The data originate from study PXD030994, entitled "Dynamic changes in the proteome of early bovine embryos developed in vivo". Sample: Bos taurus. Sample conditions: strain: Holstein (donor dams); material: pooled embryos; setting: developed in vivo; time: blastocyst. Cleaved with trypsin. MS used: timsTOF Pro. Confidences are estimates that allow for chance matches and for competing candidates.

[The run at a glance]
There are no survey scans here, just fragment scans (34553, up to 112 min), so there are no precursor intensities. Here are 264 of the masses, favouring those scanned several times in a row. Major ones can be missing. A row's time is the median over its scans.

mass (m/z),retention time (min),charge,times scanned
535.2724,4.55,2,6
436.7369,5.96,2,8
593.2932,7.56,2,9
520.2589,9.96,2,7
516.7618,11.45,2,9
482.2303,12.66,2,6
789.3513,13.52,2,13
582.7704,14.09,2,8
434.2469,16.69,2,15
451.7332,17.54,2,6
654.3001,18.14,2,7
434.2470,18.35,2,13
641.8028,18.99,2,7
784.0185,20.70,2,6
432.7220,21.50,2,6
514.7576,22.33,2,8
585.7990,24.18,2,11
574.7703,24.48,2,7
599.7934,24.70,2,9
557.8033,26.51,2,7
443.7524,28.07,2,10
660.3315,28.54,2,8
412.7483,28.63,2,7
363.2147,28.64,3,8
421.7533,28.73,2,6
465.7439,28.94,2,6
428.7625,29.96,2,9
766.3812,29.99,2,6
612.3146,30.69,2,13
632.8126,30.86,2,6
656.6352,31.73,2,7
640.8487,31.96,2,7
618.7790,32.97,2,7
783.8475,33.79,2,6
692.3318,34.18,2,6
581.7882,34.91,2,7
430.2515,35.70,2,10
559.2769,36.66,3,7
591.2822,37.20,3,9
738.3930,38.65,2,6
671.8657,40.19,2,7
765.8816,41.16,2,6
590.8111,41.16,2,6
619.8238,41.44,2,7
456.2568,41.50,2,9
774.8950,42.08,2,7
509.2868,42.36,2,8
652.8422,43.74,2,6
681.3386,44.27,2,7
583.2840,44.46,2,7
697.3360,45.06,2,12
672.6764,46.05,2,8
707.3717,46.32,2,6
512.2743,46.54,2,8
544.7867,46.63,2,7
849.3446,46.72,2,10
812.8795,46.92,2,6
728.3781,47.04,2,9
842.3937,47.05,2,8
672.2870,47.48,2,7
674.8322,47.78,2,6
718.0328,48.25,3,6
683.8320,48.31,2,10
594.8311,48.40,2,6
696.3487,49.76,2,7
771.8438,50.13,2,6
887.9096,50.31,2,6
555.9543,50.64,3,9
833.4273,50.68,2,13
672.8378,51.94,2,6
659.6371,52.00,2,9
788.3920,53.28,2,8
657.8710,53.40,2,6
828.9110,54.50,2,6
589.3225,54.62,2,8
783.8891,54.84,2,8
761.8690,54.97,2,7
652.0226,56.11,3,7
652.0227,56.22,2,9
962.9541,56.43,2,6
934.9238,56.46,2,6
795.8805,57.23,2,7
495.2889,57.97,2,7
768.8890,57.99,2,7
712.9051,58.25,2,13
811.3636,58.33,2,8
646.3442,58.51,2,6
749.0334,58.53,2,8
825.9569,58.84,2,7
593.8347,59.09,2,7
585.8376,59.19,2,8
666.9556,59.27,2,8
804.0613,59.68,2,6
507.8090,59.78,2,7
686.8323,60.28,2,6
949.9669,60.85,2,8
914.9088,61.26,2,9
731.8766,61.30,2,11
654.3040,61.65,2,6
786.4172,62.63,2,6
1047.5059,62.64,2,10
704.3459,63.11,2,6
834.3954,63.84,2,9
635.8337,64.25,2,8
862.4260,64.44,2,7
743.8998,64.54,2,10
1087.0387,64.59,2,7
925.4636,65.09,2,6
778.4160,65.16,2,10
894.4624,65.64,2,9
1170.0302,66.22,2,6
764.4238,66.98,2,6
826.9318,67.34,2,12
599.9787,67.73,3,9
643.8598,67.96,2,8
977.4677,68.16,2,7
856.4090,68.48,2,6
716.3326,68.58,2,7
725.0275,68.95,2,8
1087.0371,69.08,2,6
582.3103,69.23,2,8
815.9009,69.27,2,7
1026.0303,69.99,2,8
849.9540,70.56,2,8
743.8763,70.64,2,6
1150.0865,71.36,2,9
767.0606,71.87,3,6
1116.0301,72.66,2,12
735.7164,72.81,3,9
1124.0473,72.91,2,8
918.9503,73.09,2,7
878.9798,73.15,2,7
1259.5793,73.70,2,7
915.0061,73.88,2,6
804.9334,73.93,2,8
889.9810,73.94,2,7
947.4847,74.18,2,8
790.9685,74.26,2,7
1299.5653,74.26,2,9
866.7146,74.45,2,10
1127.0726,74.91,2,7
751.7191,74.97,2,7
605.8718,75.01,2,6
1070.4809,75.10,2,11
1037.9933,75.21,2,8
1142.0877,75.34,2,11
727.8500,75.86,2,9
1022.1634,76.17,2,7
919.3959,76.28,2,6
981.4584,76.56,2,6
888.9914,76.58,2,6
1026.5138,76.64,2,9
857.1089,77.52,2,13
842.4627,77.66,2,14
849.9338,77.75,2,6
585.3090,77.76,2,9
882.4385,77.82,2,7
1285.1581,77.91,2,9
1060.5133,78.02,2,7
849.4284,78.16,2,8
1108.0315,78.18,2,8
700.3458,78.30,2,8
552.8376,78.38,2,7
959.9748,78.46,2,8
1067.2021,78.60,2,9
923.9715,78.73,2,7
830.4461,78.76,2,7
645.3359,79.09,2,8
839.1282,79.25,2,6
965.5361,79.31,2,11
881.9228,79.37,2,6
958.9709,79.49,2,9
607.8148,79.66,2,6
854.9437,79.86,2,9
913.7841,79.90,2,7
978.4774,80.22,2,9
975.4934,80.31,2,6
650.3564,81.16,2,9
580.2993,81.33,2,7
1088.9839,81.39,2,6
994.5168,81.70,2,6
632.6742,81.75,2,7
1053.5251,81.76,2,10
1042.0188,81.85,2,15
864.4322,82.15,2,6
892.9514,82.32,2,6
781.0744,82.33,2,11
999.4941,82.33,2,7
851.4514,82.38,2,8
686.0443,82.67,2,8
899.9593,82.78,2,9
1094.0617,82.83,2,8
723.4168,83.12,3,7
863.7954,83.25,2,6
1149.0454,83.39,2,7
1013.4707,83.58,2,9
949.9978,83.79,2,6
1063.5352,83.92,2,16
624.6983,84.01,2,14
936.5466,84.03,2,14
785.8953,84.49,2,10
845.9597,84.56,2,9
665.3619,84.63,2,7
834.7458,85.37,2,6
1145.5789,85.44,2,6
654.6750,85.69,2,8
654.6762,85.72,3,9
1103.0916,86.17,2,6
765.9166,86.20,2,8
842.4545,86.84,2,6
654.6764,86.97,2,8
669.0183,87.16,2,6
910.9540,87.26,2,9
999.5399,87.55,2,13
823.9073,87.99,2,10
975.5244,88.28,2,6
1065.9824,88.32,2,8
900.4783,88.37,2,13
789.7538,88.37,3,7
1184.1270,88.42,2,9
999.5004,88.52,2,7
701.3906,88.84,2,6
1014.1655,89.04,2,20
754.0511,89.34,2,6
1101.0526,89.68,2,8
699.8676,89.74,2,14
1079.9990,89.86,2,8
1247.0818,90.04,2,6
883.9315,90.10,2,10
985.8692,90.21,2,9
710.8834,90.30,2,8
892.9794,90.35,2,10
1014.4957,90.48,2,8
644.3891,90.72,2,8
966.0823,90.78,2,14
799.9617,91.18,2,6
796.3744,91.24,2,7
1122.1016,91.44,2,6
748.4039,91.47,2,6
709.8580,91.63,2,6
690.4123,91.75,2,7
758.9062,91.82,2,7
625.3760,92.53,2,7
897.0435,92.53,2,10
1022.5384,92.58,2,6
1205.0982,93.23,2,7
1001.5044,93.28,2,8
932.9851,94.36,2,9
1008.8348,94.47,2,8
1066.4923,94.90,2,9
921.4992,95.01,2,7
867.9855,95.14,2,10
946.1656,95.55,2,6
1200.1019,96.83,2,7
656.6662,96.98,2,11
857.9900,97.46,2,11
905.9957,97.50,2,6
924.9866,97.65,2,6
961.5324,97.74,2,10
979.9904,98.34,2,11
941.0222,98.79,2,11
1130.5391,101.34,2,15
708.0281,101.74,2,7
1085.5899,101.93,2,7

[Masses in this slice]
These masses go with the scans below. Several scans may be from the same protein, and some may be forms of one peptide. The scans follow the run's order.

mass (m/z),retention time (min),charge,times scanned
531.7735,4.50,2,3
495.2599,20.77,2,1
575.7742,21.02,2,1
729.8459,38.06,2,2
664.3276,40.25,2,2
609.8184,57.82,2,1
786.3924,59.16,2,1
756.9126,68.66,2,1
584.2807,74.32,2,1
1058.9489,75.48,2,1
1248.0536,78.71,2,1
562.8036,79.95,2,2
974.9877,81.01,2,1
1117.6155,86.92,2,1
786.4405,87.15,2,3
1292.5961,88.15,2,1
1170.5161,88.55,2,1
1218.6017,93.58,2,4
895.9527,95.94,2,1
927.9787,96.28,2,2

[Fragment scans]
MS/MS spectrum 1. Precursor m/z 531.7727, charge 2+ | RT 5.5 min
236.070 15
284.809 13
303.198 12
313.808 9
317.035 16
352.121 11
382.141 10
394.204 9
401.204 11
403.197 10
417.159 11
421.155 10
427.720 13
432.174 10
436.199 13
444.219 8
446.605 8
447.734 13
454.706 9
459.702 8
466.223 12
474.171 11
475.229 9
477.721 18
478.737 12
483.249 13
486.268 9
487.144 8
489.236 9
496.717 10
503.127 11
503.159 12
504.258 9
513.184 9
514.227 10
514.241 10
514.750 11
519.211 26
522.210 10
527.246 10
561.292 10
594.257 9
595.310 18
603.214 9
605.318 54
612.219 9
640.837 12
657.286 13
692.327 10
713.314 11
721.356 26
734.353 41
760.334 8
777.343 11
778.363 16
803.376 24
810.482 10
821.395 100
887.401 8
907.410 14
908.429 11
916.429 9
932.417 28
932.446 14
Putative IDs:
#1 LQSESTNVGK, 0.98
From: RNA helicase (MTREX, A0AAF6DLQ5)
Fragment annotation:
y3	303.198
y9-H2O^2	466.223
y9^2	475.229
b5-H2O	527.246
y6	605.318
y7	734.353
b7	760.334
y8-H2O	803.376
y8	821.395
b9	916.429
y9-NH3	932.417

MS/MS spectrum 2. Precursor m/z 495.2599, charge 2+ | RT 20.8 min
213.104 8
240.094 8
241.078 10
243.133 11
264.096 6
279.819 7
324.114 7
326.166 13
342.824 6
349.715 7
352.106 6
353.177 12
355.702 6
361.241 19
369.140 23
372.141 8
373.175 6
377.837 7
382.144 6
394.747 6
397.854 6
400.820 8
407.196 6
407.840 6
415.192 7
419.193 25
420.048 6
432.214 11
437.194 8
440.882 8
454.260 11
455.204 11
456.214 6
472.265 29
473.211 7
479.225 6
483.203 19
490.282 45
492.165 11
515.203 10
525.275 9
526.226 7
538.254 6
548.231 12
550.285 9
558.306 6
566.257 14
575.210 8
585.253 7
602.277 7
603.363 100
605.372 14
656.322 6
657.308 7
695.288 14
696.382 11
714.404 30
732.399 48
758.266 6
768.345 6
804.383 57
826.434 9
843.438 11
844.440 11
Putative IDs:
#1 EQELETLK, 0.90
From: DNA topoisomerase 2 (TOP2A, F1MDU7)
Fragment annotation:
b2-H2O	240.094
b2-NH3	241.078
y3	361.241
b3-H2O	369.140
b4-NH3	483.203
y4	490.282
y5	603.363
y6-H2O	714.404
y6	732.399
y7-NH3	843.438
y7-NH3 13C	844.440

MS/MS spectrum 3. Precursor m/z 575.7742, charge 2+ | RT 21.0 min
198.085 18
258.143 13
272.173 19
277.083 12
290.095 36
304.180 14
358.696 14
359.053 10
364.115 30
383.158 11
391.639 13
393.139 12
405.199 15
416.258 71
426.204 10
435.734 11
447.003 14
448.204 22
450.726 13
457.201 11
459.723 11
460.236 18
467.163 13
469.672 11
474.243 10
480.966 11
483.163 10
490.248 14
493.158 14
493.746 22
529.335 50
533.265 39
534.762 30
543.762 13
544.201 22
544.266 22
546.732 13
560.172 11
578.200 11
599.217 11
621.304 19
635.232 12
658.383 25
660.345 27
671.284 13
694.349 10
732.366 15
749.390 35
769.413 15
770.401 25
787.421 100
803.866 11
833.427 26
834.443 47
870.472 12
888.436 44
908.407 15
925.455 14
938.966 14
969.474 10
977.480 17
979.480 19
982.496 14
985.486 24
Putative IDs:
#1 TDM[Oxidation]EEIIQR, 0.90
From: Polyadenylate-binding protein-interacting protein 1 (PAIP1, A5PKG2)
Fragment annotation:
b3	364.115
y3	416.258
b4	493.158
y4	529.335
y5	658.383
b6-CH4SO	671.284
y6-H2O	769.413
y6-NH3	770.401
y6	787.421
y8-CH4SO	985.486

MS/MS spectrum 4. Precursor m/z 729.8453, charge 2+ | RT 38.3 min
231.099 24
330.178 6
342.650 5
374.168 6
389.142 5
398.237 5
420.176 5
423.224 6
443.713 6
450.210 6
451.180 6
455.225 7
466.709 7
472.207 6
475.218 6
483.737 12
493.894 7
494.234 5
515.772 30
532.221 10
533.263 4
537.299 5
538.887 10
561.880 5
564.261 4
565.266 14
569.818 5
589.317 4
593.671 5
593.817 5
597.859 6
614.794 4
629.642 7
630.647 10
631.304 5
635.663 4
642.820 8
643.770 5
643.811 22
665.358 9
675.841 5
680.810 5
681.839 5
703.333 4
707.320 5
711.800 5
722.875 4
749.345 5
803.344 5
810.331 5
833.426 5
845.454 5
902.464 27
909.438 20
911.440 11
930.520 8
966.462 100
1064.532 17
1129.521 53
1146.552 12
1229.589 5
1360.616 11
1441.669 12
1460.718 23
Putative IDs:
#1 TEVYGPM[Oxidation]QNYLK, 0.99
From: Aminopeptidase N (ANPEP, P79098)
Fragment annotation:
b2	231.099
y7-CH4SO^2	423.224
y7^2	455.225
b4-H2O	475.218
y8^2	483.737
y9-CH4SO^2	533.263
y4	537.299
y9^2	565.266
y10^2	614.794
y5	665.358
y8-CH4SO	902.464
y7	909.438
y8	966.462
y9	1129.521

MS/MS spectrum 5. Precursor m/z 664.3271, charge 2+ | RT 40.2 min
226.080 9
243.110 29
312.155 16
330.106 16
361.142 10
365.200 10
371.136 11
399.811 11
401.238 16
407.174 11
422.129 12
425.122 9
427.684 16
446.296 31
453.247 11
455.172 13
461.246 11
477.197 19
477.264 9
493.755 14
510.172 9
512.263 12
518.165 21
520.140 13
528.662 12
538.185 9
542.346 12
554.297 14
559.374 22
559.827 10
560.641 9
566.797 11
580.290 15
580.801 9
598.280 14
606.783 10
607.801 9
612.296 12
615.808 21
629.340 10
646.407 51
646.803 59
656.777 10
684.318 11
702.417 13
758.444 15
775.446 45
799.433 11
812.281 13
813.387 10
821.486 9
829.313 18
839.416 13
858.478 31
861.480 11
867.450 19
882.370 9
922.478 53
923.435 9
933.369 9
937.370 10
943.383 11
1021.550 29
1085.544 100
Putative IDs:
#1 NQYM[Oxidation]ESISLVK, 0.99
From: Sialidase-1 (NEU1, A6BMK7)
Fragment annotation:
b2-NH3	226.080
b2	243.110
int. SISL	401.238
y4	446.296
int. M[Oxidation]ESI	477.197
y5-NH3	542.346
y5	559.374
y6	646.407
y7	775.446
b7	882.370
y8	922.478
y9-CH4SO	1021.550
y9	1085.544

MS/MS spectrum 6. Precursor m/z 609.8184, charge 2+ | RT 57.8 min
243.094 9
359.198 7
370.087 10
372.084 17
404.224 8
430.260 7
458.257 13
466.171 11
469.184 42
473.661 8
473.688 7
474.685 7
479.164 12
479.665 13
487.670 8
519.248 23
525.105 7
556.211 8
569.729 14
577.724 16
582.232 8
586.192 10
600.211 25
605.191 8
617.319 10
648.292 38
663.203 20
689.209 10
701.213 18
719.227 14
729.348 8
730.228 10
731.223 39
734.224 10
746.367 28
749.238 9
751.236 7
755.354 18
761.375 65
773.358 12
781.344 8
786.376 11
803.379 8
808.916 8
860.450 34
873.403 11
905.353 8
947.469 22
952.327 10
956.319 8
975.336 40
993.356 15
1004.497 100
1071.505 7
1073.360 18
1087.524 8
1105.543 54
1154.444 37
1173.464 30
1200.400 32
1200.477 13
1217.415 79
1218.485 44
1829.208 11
Putative IDs:
#1 LTGSVLEDAWK, 0.99
From: Polyadenylate-binding protein-interacting protein 1 (PAIP1, A5PKG2)
Fragment annotation:
y3	404.224
a5	430.260
b5	458.257
y4	519.248
y5	648.292
y6	761.375
y7	860.450
y8	947.469
y9	1004.497
y10-H2O	1087.524
y10	1105.543

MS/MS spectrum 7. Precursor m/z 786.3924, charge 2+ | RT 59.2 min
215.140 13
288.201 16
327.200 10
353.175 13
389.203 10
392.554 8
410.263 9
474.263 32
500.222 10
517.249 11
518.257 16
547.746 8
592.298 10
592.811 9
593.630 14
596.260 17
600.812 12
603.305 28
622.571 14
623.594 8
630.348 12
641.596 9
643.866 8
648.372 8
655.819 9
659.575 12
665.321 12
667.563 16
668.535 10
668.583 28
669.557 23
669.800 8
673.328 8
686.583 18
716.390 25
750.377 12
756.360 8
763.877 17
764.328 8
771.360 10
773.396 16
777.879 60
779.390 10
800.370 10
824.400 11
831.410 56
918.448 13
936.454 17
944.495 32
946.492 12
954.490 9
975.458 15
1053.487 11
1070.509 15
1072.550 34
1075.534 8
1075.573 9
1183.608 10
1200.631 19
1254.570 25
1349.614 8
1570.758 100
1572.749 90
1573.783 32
Putative IDs:
#1 LEEQQLDLEGELR, 0.99
From: MICAL like 2 (MICALL2, F6REL8)
Fragment annotation:
a2	215.140
y2	288.201
y4	474.263
b4	500.222
y10-NH3^2	592.298
y10^2	600.812
y5	603.305
y11^2	665.321
y6	716.390
precursor-NH3^2	777.879
y7	831.410
y8	944.495
y9	1072.550
y10	1200.631

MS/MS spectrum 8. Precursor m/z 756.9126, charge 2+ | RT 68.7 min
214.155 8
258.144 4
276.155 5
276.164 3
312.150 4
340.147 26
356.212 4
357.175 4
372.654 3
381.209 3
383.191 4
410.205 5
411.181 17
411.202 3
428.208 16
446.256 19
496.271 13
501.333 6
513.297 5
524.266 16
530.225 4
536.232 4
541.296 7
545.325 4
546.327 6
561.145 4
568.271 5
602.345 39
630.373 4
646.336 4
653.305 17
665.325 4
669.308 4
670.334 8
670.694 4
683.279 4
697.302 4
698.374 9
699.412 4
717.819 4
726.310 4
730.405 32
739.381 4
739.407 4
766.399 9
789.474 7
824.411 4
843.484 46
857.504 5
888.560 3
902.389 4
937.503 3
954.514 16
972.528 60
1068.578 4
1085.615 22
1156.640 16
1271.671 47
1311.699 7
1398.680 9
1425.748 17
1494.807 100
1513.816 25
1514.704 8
Putative IDs:
#1 QLDALELQGVGLEK, 0.99
From: MICAL like 2 (MICALL2, F6REL8)
Fragment annotation:
a2	214.155
y2-H2O	258.144
y2	276.155
b3-NH3	340.147
int. LEL	356.212
b3	357.175
b4-H2O	410.205
b4-NH3	411.181
b4	428.208
y4	446.256
a5	513.297
b5-NH3	524.266
b5	541.296
y5	545.325
y6	602.345
b6-NH3	653.305
b6	670.334
y7	730.405
b7-NH3	766.399
y8	843.484
y9-H2O	954.514
y9	972.528
y10-NH3	1068.578
y10	1085.615
y11	1156.640
y12	1271.671

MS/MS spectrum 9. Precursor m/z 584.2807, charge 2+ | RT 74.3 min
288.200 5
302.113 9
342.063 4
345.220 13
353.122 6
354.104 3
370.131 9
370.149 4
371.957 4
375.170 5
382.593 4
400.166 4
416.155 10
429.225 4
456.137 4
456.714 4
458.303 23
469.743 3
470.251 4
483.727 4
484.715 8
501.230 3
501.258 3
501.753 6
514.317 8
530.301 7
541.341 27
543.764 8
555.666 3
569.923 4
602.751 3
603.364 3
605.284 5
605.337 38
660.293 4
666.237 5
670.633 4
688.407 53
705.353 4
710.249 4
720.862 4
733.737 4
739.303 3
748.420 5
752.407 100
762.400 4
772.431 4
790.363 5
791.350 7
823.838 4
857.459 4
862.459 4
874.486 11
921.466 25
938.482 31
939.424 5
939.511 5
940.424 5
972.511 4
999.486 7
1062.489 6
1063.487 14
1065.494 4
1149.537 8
Putative IDs:
#1 NDWFM[Oxidation]LGLR, 0.99
From: Sex hormone-binding globulin (SHBG, F6PWN7)
Fragment annotation:
y2	288.200
int. DW	302.113
y3	345.220
b3	416.155
y4	458.303
y7^2	469.743
y5-CH4SO	541.341
y5	605.337
y6-CH4SO	688.407
b5	710.249
y6	752.407
y7-CH4SO	874.486
y7-NH3	921.466
y7	938.482

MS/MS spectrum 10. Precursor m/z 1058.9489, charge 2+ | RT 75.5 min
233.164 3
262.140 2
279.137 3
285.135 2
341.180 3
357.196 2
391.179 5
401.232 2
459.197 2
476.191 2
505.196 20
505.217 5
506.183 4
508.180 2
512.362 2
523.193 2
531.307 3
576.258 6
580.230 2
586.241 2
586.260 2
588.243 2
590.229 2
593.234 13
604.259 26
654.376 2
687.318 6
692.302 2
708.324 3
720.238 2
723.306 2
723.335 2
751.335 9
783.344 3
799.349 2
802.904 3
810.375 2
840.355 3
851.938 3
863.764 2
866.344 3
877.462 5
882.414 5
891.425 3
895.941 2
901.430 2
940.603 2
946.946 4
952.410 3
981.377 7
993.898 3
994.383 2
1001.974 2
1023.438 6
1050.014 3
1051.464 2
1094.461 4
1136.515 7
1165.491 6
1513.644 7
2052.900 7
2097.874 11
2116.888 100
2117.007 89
Putative IDs:
#1 M[Oxidation]VEEVFSNAIDC[Carbamidomethyl]LSDEDK, 0.99
From: RNA helicase (MTREX, A0AAF6DLQ5)
Fragment annotation:
y2	262.140
y3	391.179
b4	505.196
b5-H2O	586.260
y5	593.234
b5	604.259
a6	723.335
b6	751.335
y7	866.344
b8	952.410
y8	981.377
b9	1023.438
y9	1094.461
b10	1136.515
y10	1165.491
y13	1513.644
precursor	2116.888

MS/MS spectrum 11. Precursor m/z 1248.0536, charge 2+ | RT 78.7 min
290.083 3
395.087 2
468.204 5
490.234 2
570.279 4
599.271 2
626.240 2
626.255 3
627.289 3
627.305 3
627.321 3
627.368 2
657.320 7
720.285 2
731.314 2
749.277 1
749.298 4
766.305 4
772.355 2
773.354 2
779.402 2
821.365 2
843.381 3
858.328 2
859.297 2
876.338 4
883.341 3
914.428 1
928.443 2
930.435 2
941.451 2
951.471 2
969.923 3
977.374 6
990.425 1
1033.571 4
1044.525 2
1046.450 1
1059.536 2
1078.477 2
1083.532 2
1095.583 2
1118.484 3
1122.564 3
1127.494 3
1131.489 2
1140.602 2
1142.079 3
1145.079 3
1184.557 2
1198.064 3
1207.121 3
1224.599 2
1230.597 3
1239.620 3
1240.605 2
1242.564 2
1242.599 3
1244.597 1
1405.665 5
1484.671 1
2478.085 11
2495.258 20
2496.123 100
Putative IDs:
#1 EIQDDM[Oxidation]QTLYINTAADSFEFK, 0.90
From: Structural maintenance of chromosomes flexible hinge domain-containing protein 1 (SMCHD1, A0AAA9RTW0)
Fragment annotation:
b4-H2O	468.204
y5	657.320
y6	772.355
y7	843.381
b7-H2O	858.328
b7-NH3	859.297
b7	876.338
y8	914.428
b8	977.374
y19-NH3^2	1118.484
y11-H2O	1224.599
y11	1242.599
y12	1405.665

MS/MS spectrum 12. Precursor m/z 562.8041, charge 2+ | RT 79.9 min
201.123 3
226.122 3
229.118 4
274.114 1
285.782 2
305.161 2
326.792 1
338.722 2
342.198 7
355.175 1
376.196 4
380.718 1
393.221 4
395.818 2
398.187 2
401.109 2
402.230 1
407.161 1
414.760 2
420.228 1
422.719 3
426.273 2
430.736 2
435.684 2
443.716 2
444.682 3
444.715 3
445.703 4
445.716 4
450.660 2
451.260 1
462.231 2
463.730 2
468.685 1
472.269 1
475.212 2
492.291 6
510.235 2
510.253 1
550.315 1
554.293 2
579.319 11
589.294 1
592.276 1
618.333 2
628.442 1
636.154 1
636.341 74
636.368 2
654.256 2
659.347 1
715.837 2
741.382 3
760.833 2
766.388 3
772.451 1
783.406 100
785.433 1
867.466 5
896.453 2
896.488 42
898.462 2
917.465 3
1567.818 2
Putative IDs:
#1 DLLFGSVAFR, 0.99
From: Beta-hexosaminidase subunit alpha (HEXA, Q0V8R6)
Fragment annotation:
a2	201.123
b2	229.118
y2-NH3	305.161
b3	342.198
y3-NH3	376.196
y3	393.221
y4	492.291
precursor-NH3^2	554.293
y5	579.319
y6-H2O	618.333
y6	636.341
y7-NH3	766.388
y7	783.406
y8	896.488

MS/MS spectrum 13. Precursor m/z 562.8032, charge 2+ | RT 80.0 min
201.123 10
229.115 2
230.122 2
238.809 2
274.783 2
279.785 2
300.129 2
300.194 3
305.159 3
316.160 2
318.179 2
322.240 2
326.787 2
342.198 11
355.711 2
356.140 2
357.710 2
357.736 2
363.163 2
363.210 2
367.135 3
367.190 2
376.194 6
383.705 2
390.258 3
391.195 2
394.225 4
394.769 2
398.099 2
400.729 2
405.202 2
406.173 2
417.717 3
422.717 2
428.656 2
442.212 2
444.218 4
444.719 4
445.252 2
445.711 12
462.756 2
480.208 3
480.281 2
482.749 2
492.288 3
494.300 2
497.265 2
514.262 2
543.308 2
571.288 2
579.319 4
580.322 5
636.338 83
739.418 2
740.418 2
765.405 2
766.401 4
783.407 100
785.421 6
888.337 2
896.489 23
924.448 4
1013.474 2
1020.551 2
The same precursor as scan 12 and at about the same time. Recurring here: that scan's b2, b3, y4, y5, y6, y7 and y8.
Putative IDs:
#1 DLLFGSVAFR, 0.99
From: Beta-hexosaminidase subunit alpha (HEXA, Q0V8R6)
Fragment annotation:
a2	201.123
b2	229.115
y2-NH3	305.159
int. LFG	318.179
b3	342.198
y3-NH3	376.194
int. FGSV	391.195
y4	492.288
y5	579.319
y6	636.338
y7	783.407
y8	896.489

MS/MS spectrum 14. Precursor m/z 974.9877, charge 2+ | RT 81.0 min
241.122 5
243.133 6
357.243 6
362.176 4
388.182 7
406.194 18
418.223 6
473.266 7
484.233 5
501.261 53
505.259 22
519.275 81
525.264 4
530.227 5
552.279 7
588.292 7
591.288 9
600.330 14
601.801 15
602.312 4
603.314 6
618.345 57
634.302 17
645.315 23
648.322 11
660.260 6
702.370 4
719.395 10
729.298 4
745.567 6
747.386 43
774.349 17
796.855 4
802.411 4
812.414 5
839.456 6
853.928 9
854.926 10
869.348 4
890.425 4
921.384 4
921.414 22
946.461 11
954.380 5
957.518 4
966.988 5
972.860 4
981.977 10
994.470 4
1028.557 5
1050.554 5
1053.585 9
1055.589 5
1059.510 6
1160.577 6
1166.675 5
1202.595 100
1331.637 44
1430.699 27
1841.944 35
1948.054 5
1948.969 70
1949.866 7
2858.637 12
Putative IDs:
#1 EIYLVEPLAFEGSPEQK, 0.99
From: Beta-hexosaminidase subunit alpha (HEXA, Q0V8R6)
Fragment annotation:
b2	243.133
b3-H2O	388.182
b3	406.194
y4-NH3	484.233
y4	501.261
int. YLVE	505.259
b4	519.275
y5	588.292
b5-H2O	600.330
y11^2	601.801
b5	618.345
y6	645.315
a6	719.395
b6	747.386
y7	774.349
y15^2	853.928
y8	921.414
b8	957.518
b9	1028.557
y11	1202.595
y12	1331.637
y13	1430.699
precursor	1948.969

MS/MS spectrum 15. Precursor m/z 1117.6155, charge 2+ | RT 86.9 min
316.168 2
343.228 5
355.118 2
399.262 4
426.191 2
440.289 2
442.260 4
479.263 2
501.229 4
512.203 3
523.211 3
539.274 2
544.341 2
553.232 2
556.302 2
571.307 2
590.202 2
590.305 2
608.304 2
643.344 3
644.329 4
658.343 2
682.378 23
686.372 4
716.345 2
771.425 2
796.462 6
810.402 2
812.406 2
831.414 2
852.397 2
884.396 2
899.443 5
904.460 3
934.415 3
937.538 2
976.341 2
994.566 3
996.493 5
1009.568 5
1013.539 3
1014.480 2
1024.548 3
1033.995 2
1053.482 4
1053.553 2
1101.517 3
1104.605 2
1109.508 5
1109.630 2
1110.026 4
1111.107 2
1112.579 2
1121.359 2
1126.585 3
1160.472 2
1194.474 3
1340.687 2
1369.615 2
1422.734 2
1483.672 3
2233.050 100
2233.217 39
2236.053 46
Putative IDs:
#1 TNILNSEQIIVDVLPNQPVK, 0.90
From: Structural maintenance of chromosomes flexible hinge domain-containing protein 1 (SMCHD1, A0AAA9RTW0)
Fragment annotation:
y3	343.228
b4	442.260
b5-NH3	539.274
b5	556.302
b6	643.344
y6	682.378
y14^2	796.462
b9-NH3	996.493
y9	1009.568
b9	1013.539
b10	1126.585
b12	1340.687
b13-NH3	1422.734

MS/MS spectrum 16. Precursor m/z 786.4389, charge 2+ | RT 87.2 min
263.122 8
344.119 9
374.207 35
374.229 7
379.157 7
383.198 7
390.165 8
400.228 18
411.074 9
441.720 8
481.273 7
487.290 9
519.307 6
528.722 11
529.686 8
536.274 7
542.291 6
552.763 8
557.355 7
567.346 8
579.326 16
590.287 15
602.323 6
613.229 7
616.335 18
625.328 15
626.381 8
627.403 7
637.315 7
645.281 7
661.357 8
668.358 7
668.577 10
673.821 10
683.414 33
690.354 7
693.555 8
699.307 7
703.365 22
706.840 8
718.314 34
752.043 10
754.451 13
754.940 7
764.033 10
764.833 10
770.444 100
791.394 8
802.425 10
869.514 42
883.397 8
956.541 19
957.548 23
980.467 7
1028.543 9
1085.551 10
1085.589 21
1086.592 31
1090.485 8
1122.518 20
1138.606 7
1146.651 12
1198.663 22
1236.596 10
Putative IDs:
#1 LM[Oxidation]LLESVSGLLQPR, 0.99
From: Proline, glutamate and leucine rich protein 1 (PELP1, E1BDV5)
Fragment annotation:
b3	374.207
y3-NH3	383.198
y3	400.228
b4	487.290
b5	616.335
y5	626.381
y6	683.414
b6	703.365
y7	770.444
b7	802.425
y8	869.514
y9	956.541
y10	1085.589
y11	1198.663

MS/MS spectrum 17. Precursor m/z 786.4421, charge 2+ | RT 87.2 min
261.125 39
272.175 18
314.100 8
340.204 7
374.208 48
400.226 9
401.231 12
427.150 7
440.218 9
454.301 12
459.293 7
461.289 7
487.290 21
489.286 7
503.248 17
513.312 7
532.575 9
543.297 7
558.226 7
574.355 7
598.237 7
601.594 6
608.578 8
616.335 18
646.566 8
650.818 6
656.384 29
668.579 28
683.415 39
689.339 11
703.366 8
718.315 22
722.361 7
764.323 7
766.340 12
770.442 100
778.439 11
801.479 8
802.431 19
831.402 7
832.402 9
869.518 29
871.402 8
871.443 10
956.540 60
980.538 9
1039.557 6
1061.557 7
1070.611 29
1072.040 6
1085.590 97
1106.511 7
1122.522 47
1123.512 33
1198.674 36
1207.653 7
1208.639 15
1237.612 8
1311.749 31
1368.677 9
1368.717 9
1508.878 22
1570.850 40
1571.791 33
Same precursor as scan 16 and at about the same time. Recurring here: scan 16's b7, y3, y6, y7, y8, y9, y10 and y11.
Putative IDs:
#1 LM[Oxidation]LLESVSGLLQPR, 0.99
From: Proline, glutamate and leucine rich protein 1 (PELP1, E1BDV5)
Fragment annotation:
b2	261.125
y2	272.175
b3	374.208
y3	400.226
a4	459.293
b4	487.290
int. M[Oxidation]LLE	503.248
y4	513.312
y10^2	543.297
b5	616.335
y12^2	656.384
y6	683.415
b6	703.366
y7	770.442
b7	802.431
y8	869.518
b8-H2O	871.443
y9	956.540
y10	1085.590
y11	1198.674
y12	1311.749

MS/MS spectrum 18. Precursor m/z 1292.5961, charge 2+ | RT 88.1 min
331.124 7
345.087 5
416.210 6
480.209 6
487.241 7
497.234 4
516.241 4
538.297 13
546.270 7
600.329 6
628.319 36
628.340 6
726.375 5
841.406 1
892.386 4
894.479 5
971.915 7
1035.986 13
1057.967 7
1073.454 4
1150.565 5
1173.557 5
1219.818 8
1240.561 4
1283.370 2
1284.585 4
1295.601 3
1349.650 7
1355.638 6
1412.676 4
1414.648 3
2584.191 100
Putative IDs:
#1 SDQIALPDFNAGAM[Oxidation]ENWGLVTYR, 0.90
From: Aminopeptidase N (ANPEP, P79098)
Fragment annotation:
b3	331.124
b5-H2O	497.234
y4	538.297
y7	894.479
y11	1355.638
precursor	2584.191

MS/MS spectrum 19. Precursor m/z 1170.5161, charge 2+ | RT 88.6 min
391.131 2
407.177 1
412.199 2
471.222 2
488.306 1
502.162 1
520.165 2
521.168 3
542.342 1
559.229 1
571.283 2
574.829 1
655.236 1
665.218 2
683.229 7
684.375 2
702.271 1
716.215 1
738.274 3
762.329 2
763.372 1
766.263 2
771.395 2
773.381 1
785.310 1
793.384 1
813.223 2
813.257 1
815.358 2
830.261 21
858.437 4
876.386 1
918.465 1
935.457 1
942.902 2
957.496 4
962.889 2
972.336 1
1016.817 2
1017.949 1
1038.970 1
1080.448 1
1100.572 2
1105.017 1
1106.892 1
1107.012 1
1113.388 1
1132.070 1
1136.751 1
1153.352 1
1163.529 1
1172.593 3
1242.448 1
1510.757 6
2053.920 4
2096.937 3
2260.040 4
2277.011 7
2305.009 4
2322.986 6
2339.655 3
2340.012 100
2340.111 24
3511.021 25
Putative IDs:
#1 NEM[Oxidation]EYM[Oxidation]PWQAAVSSLNYFK, 0.99
From: Aminopeptidase N (ANPEP, P79098)
Fragment annotation:
b3	391.131
b4-H2O	502.162
b4	520.165
int. M[Oxidation]PWQ	559.229
y4	571.283
a5	655.236
b5-H2O	665.218
b5	683.229
y5	684.375
b6-CH4SO	766.263
y6	771.395
b6-NH3	813.223
b6	830.261
y7	858.437
y8	957.496
b8	1113.388
y13	1510.757
y17	2096.937
precursor	2340.012

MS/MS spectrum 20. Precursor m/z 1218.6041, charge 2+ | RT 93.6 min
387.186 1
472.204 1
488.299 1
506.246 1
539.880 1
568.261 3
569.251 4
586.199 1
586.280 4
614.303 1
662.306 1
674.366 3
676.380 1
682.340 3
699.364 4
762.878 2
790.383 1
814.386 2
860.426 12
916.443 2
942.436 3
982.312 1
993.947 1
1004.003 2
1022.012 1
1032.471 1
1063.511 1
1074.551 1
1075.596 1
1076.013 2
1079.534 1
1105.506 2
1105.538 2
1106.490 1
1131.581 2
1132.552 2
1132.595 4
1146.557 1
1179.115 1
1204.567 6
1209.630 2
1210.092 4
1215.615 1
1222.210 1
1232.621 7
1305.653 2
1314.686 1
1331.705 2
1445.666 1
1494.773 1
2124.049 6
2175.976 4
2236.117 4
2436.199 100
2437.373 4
Putative IDs:
#1 AEISNAIDQYVTGTIGEGEDLIK, 0.99
From: Bifunctional purine biosynthesis protein ATIC (ATIC, Q0VCK0)
Fragment annotation:
y4	488.299
b6-H2O	568.261
b6-NH3	569.251
b6	586.280
y6	674.366
b7-NH3	682.340
b7	699.364
b8	814.386
y8	860.426
b9	942.436
y10	1074.551
b10	1105.506
y11	1131.581
b11	1204.567
precursor-NH3^2	1210.092
y12-NH3	1215.615
y12	1232.621
y13-NH3	1314.686
y13	1331.705
b14-H2O	1445.666
y14	1494.773
y21	2236.117
precursor	2436.199

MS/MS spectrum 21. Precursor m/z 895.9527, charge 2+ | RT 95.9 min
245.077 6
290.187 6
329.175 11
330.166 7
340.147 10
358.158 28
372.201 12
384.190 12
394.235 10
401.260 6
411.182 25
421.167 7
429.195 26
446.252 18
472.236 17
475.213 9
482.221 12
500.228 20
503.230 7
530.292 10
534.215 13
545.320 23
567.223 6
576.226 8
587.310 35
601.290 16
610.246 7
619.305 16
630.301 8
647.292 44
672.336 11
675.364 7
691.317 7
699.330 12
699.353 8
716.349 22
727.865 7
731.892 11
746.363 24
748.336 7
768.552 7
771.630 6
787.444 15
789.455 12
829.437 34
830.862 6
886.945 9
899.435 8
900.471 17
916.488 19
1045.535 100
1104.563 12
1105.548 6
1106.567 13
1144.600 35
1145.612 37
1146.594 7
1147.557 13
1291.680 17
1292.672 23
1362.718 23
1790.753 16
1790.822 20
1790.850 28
Putative IDs:
#1 EDLAAFVEELEVVEAK, 0.99
From: DNA topoisomerase 2 (TOP2A, F1MDU7)
Fragment annotation:
b2	245.077
y3-H2O	329.175
a3	330.166
b3-H2O	340.147
b3	358.158
b4-H2O	411.182
b4	429.195
y4	446.252
a5	472.236
b5-H2O	482.221
b5	500.228
y5	545.320
a6	619.305
b6	647.292
b7	746.363
y7	787.444
precursor-H2O^2	886.945
y8	916.488
y9	1045.535
y10	1144.600
y10 13C	1145.612
y11	1291.680
y12	1362.718

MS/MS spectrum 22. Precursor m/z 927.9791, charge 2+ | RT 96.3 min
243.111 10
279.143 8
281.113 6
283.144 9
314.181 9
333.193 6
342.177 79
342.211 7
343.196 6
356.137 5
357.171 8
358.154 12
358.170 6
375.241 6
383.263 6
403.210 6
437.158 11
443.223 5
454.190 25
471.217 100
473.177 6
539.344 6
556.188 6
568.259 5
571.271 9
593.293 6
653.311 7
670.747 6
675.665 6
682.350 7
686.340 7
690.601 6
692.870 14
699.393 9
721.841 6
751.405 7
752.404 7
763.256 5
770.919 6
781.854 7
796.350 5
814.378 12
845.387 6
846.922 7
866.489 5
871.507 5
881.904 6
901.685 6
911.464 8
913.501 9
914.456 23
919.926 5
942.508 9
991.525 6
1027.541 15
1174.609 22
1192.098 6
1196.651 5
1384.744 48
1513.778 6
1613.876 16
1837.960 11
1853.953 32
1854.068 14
Putative IDs:
#1 NQVEPIFLYFENLTK, 0.99
From: Aminopeptidase N (ANPEP, P79098)
Fragment annotation:
b2	243.111
a3	314.181
b3	342.177
a4	443.223
b4-NH3	454.190
b4	471.217
b5	568.259
y11^2	692.870
y6	751.405
y7	914.456
y8	1027.541
y9	1174.609
y11	1384.744
y12	1513.778

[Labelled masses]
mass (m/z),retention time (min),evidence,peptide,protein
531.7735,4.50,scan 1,LQSESTNVGK,MTREX
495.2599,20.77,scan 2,EQELETLK,TOP2A
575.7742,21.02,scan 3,TDM[Oxidation]EEIIQR,PAIP1
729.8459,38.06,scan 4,TEVYGPM[Oxidation]QNYLK,ANPEP
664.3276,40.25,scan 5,NQYM[Oxidation]ESISLVK,NEU1
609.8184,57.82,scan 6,LTGSVLEDAWK,PAIP1
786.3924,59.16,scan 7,LEEQQLDLEGELR,MICALL2
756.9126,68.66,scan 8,QLDALELQGVGLEK,MICALL2
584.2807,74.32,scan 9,NDWFM[Oxidation]LGLR,SHBG
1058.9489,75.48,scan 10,M[Oxidation]VEEVFSNAIDC[Carbamidomethyl]LSDEDK,MTREX
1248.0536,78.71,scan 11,EIQDDM[Oxidation]QTLYINTAADSFEFK,SMCHD1
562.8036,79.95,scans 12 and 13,DLLFGSVAFR,HEXA
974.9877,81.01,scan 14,EIYLVEPLAFEGSPEQK,HEXA
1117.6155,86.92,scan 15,TNILNSEQIIVDVLPNQPVK,SMCHD1
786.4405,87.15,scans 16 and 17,LM[Oxidation]LLESVSGLLQPR,PELP1
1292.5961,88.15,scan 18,SDQIALPDFNAGAM[Oxidation]ENWGLVTYR,ANPEP
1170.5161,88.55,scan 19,NEM[Oxidation]EYM[Oxidation]PWQAAVSSLNYFK,ANPEP
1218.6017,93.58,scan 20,AEISNAIDQYVTGTIGEGEDLIK,ATIC
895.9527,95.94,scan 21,EDLAAFVEELEVVEAK,TOP2A
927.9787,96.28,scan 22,NQVEPIFLYFENLTK,ANPEP

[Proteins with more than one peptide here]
- Scans 1 and 10: 2 peptides of RNA helicase (MTREX, A0AAF6DLQ5). These scans cover residues 50-59 and 417-434 of its 1069 residues.
- Scans 2 and 21: 2 peptides of DNA topoisomerase 2 (TOP2A, F1MDU7). These scans cover residues 1152-1159 and 1169-1184 of its 1532 residues.
- Scans 3 and 6: 2 peptides of Polyadenylate-binding protein-interacting protein 1 (PAIP1, A5PKG2). These scans cover residues 246-256 and 261-269 of its 400 residues.
- Scans 4, 18, 19 and 22: 4 peptides of Aminopeptidase N (ANPEP, P79098). These scans cover residues 338-360, 687-705 and 711-737 of its 965 residues.
- Scans 7 and 8: 2 peptides of MICAL like 2 (MICALL2, F6REL8). These scans cover residues 733-746 and 790-802 of its 893 residues.
- Scans 11 and 15: 2 peptides of Structural maintenance of chromosomes flexible hinge domain-containing protein 1 (SMCHD1, A0AAA9RTW0). These scans cover residues 391-411 and 1468-1487 of its 2007 residues.
- Scans 12, 13 and 14: 2 peptides of Beta-hexosaminidase subunit alpha (HEXA, Q0V8R6). These scans cover residues 70-79 and 433-449 of its 529 residues.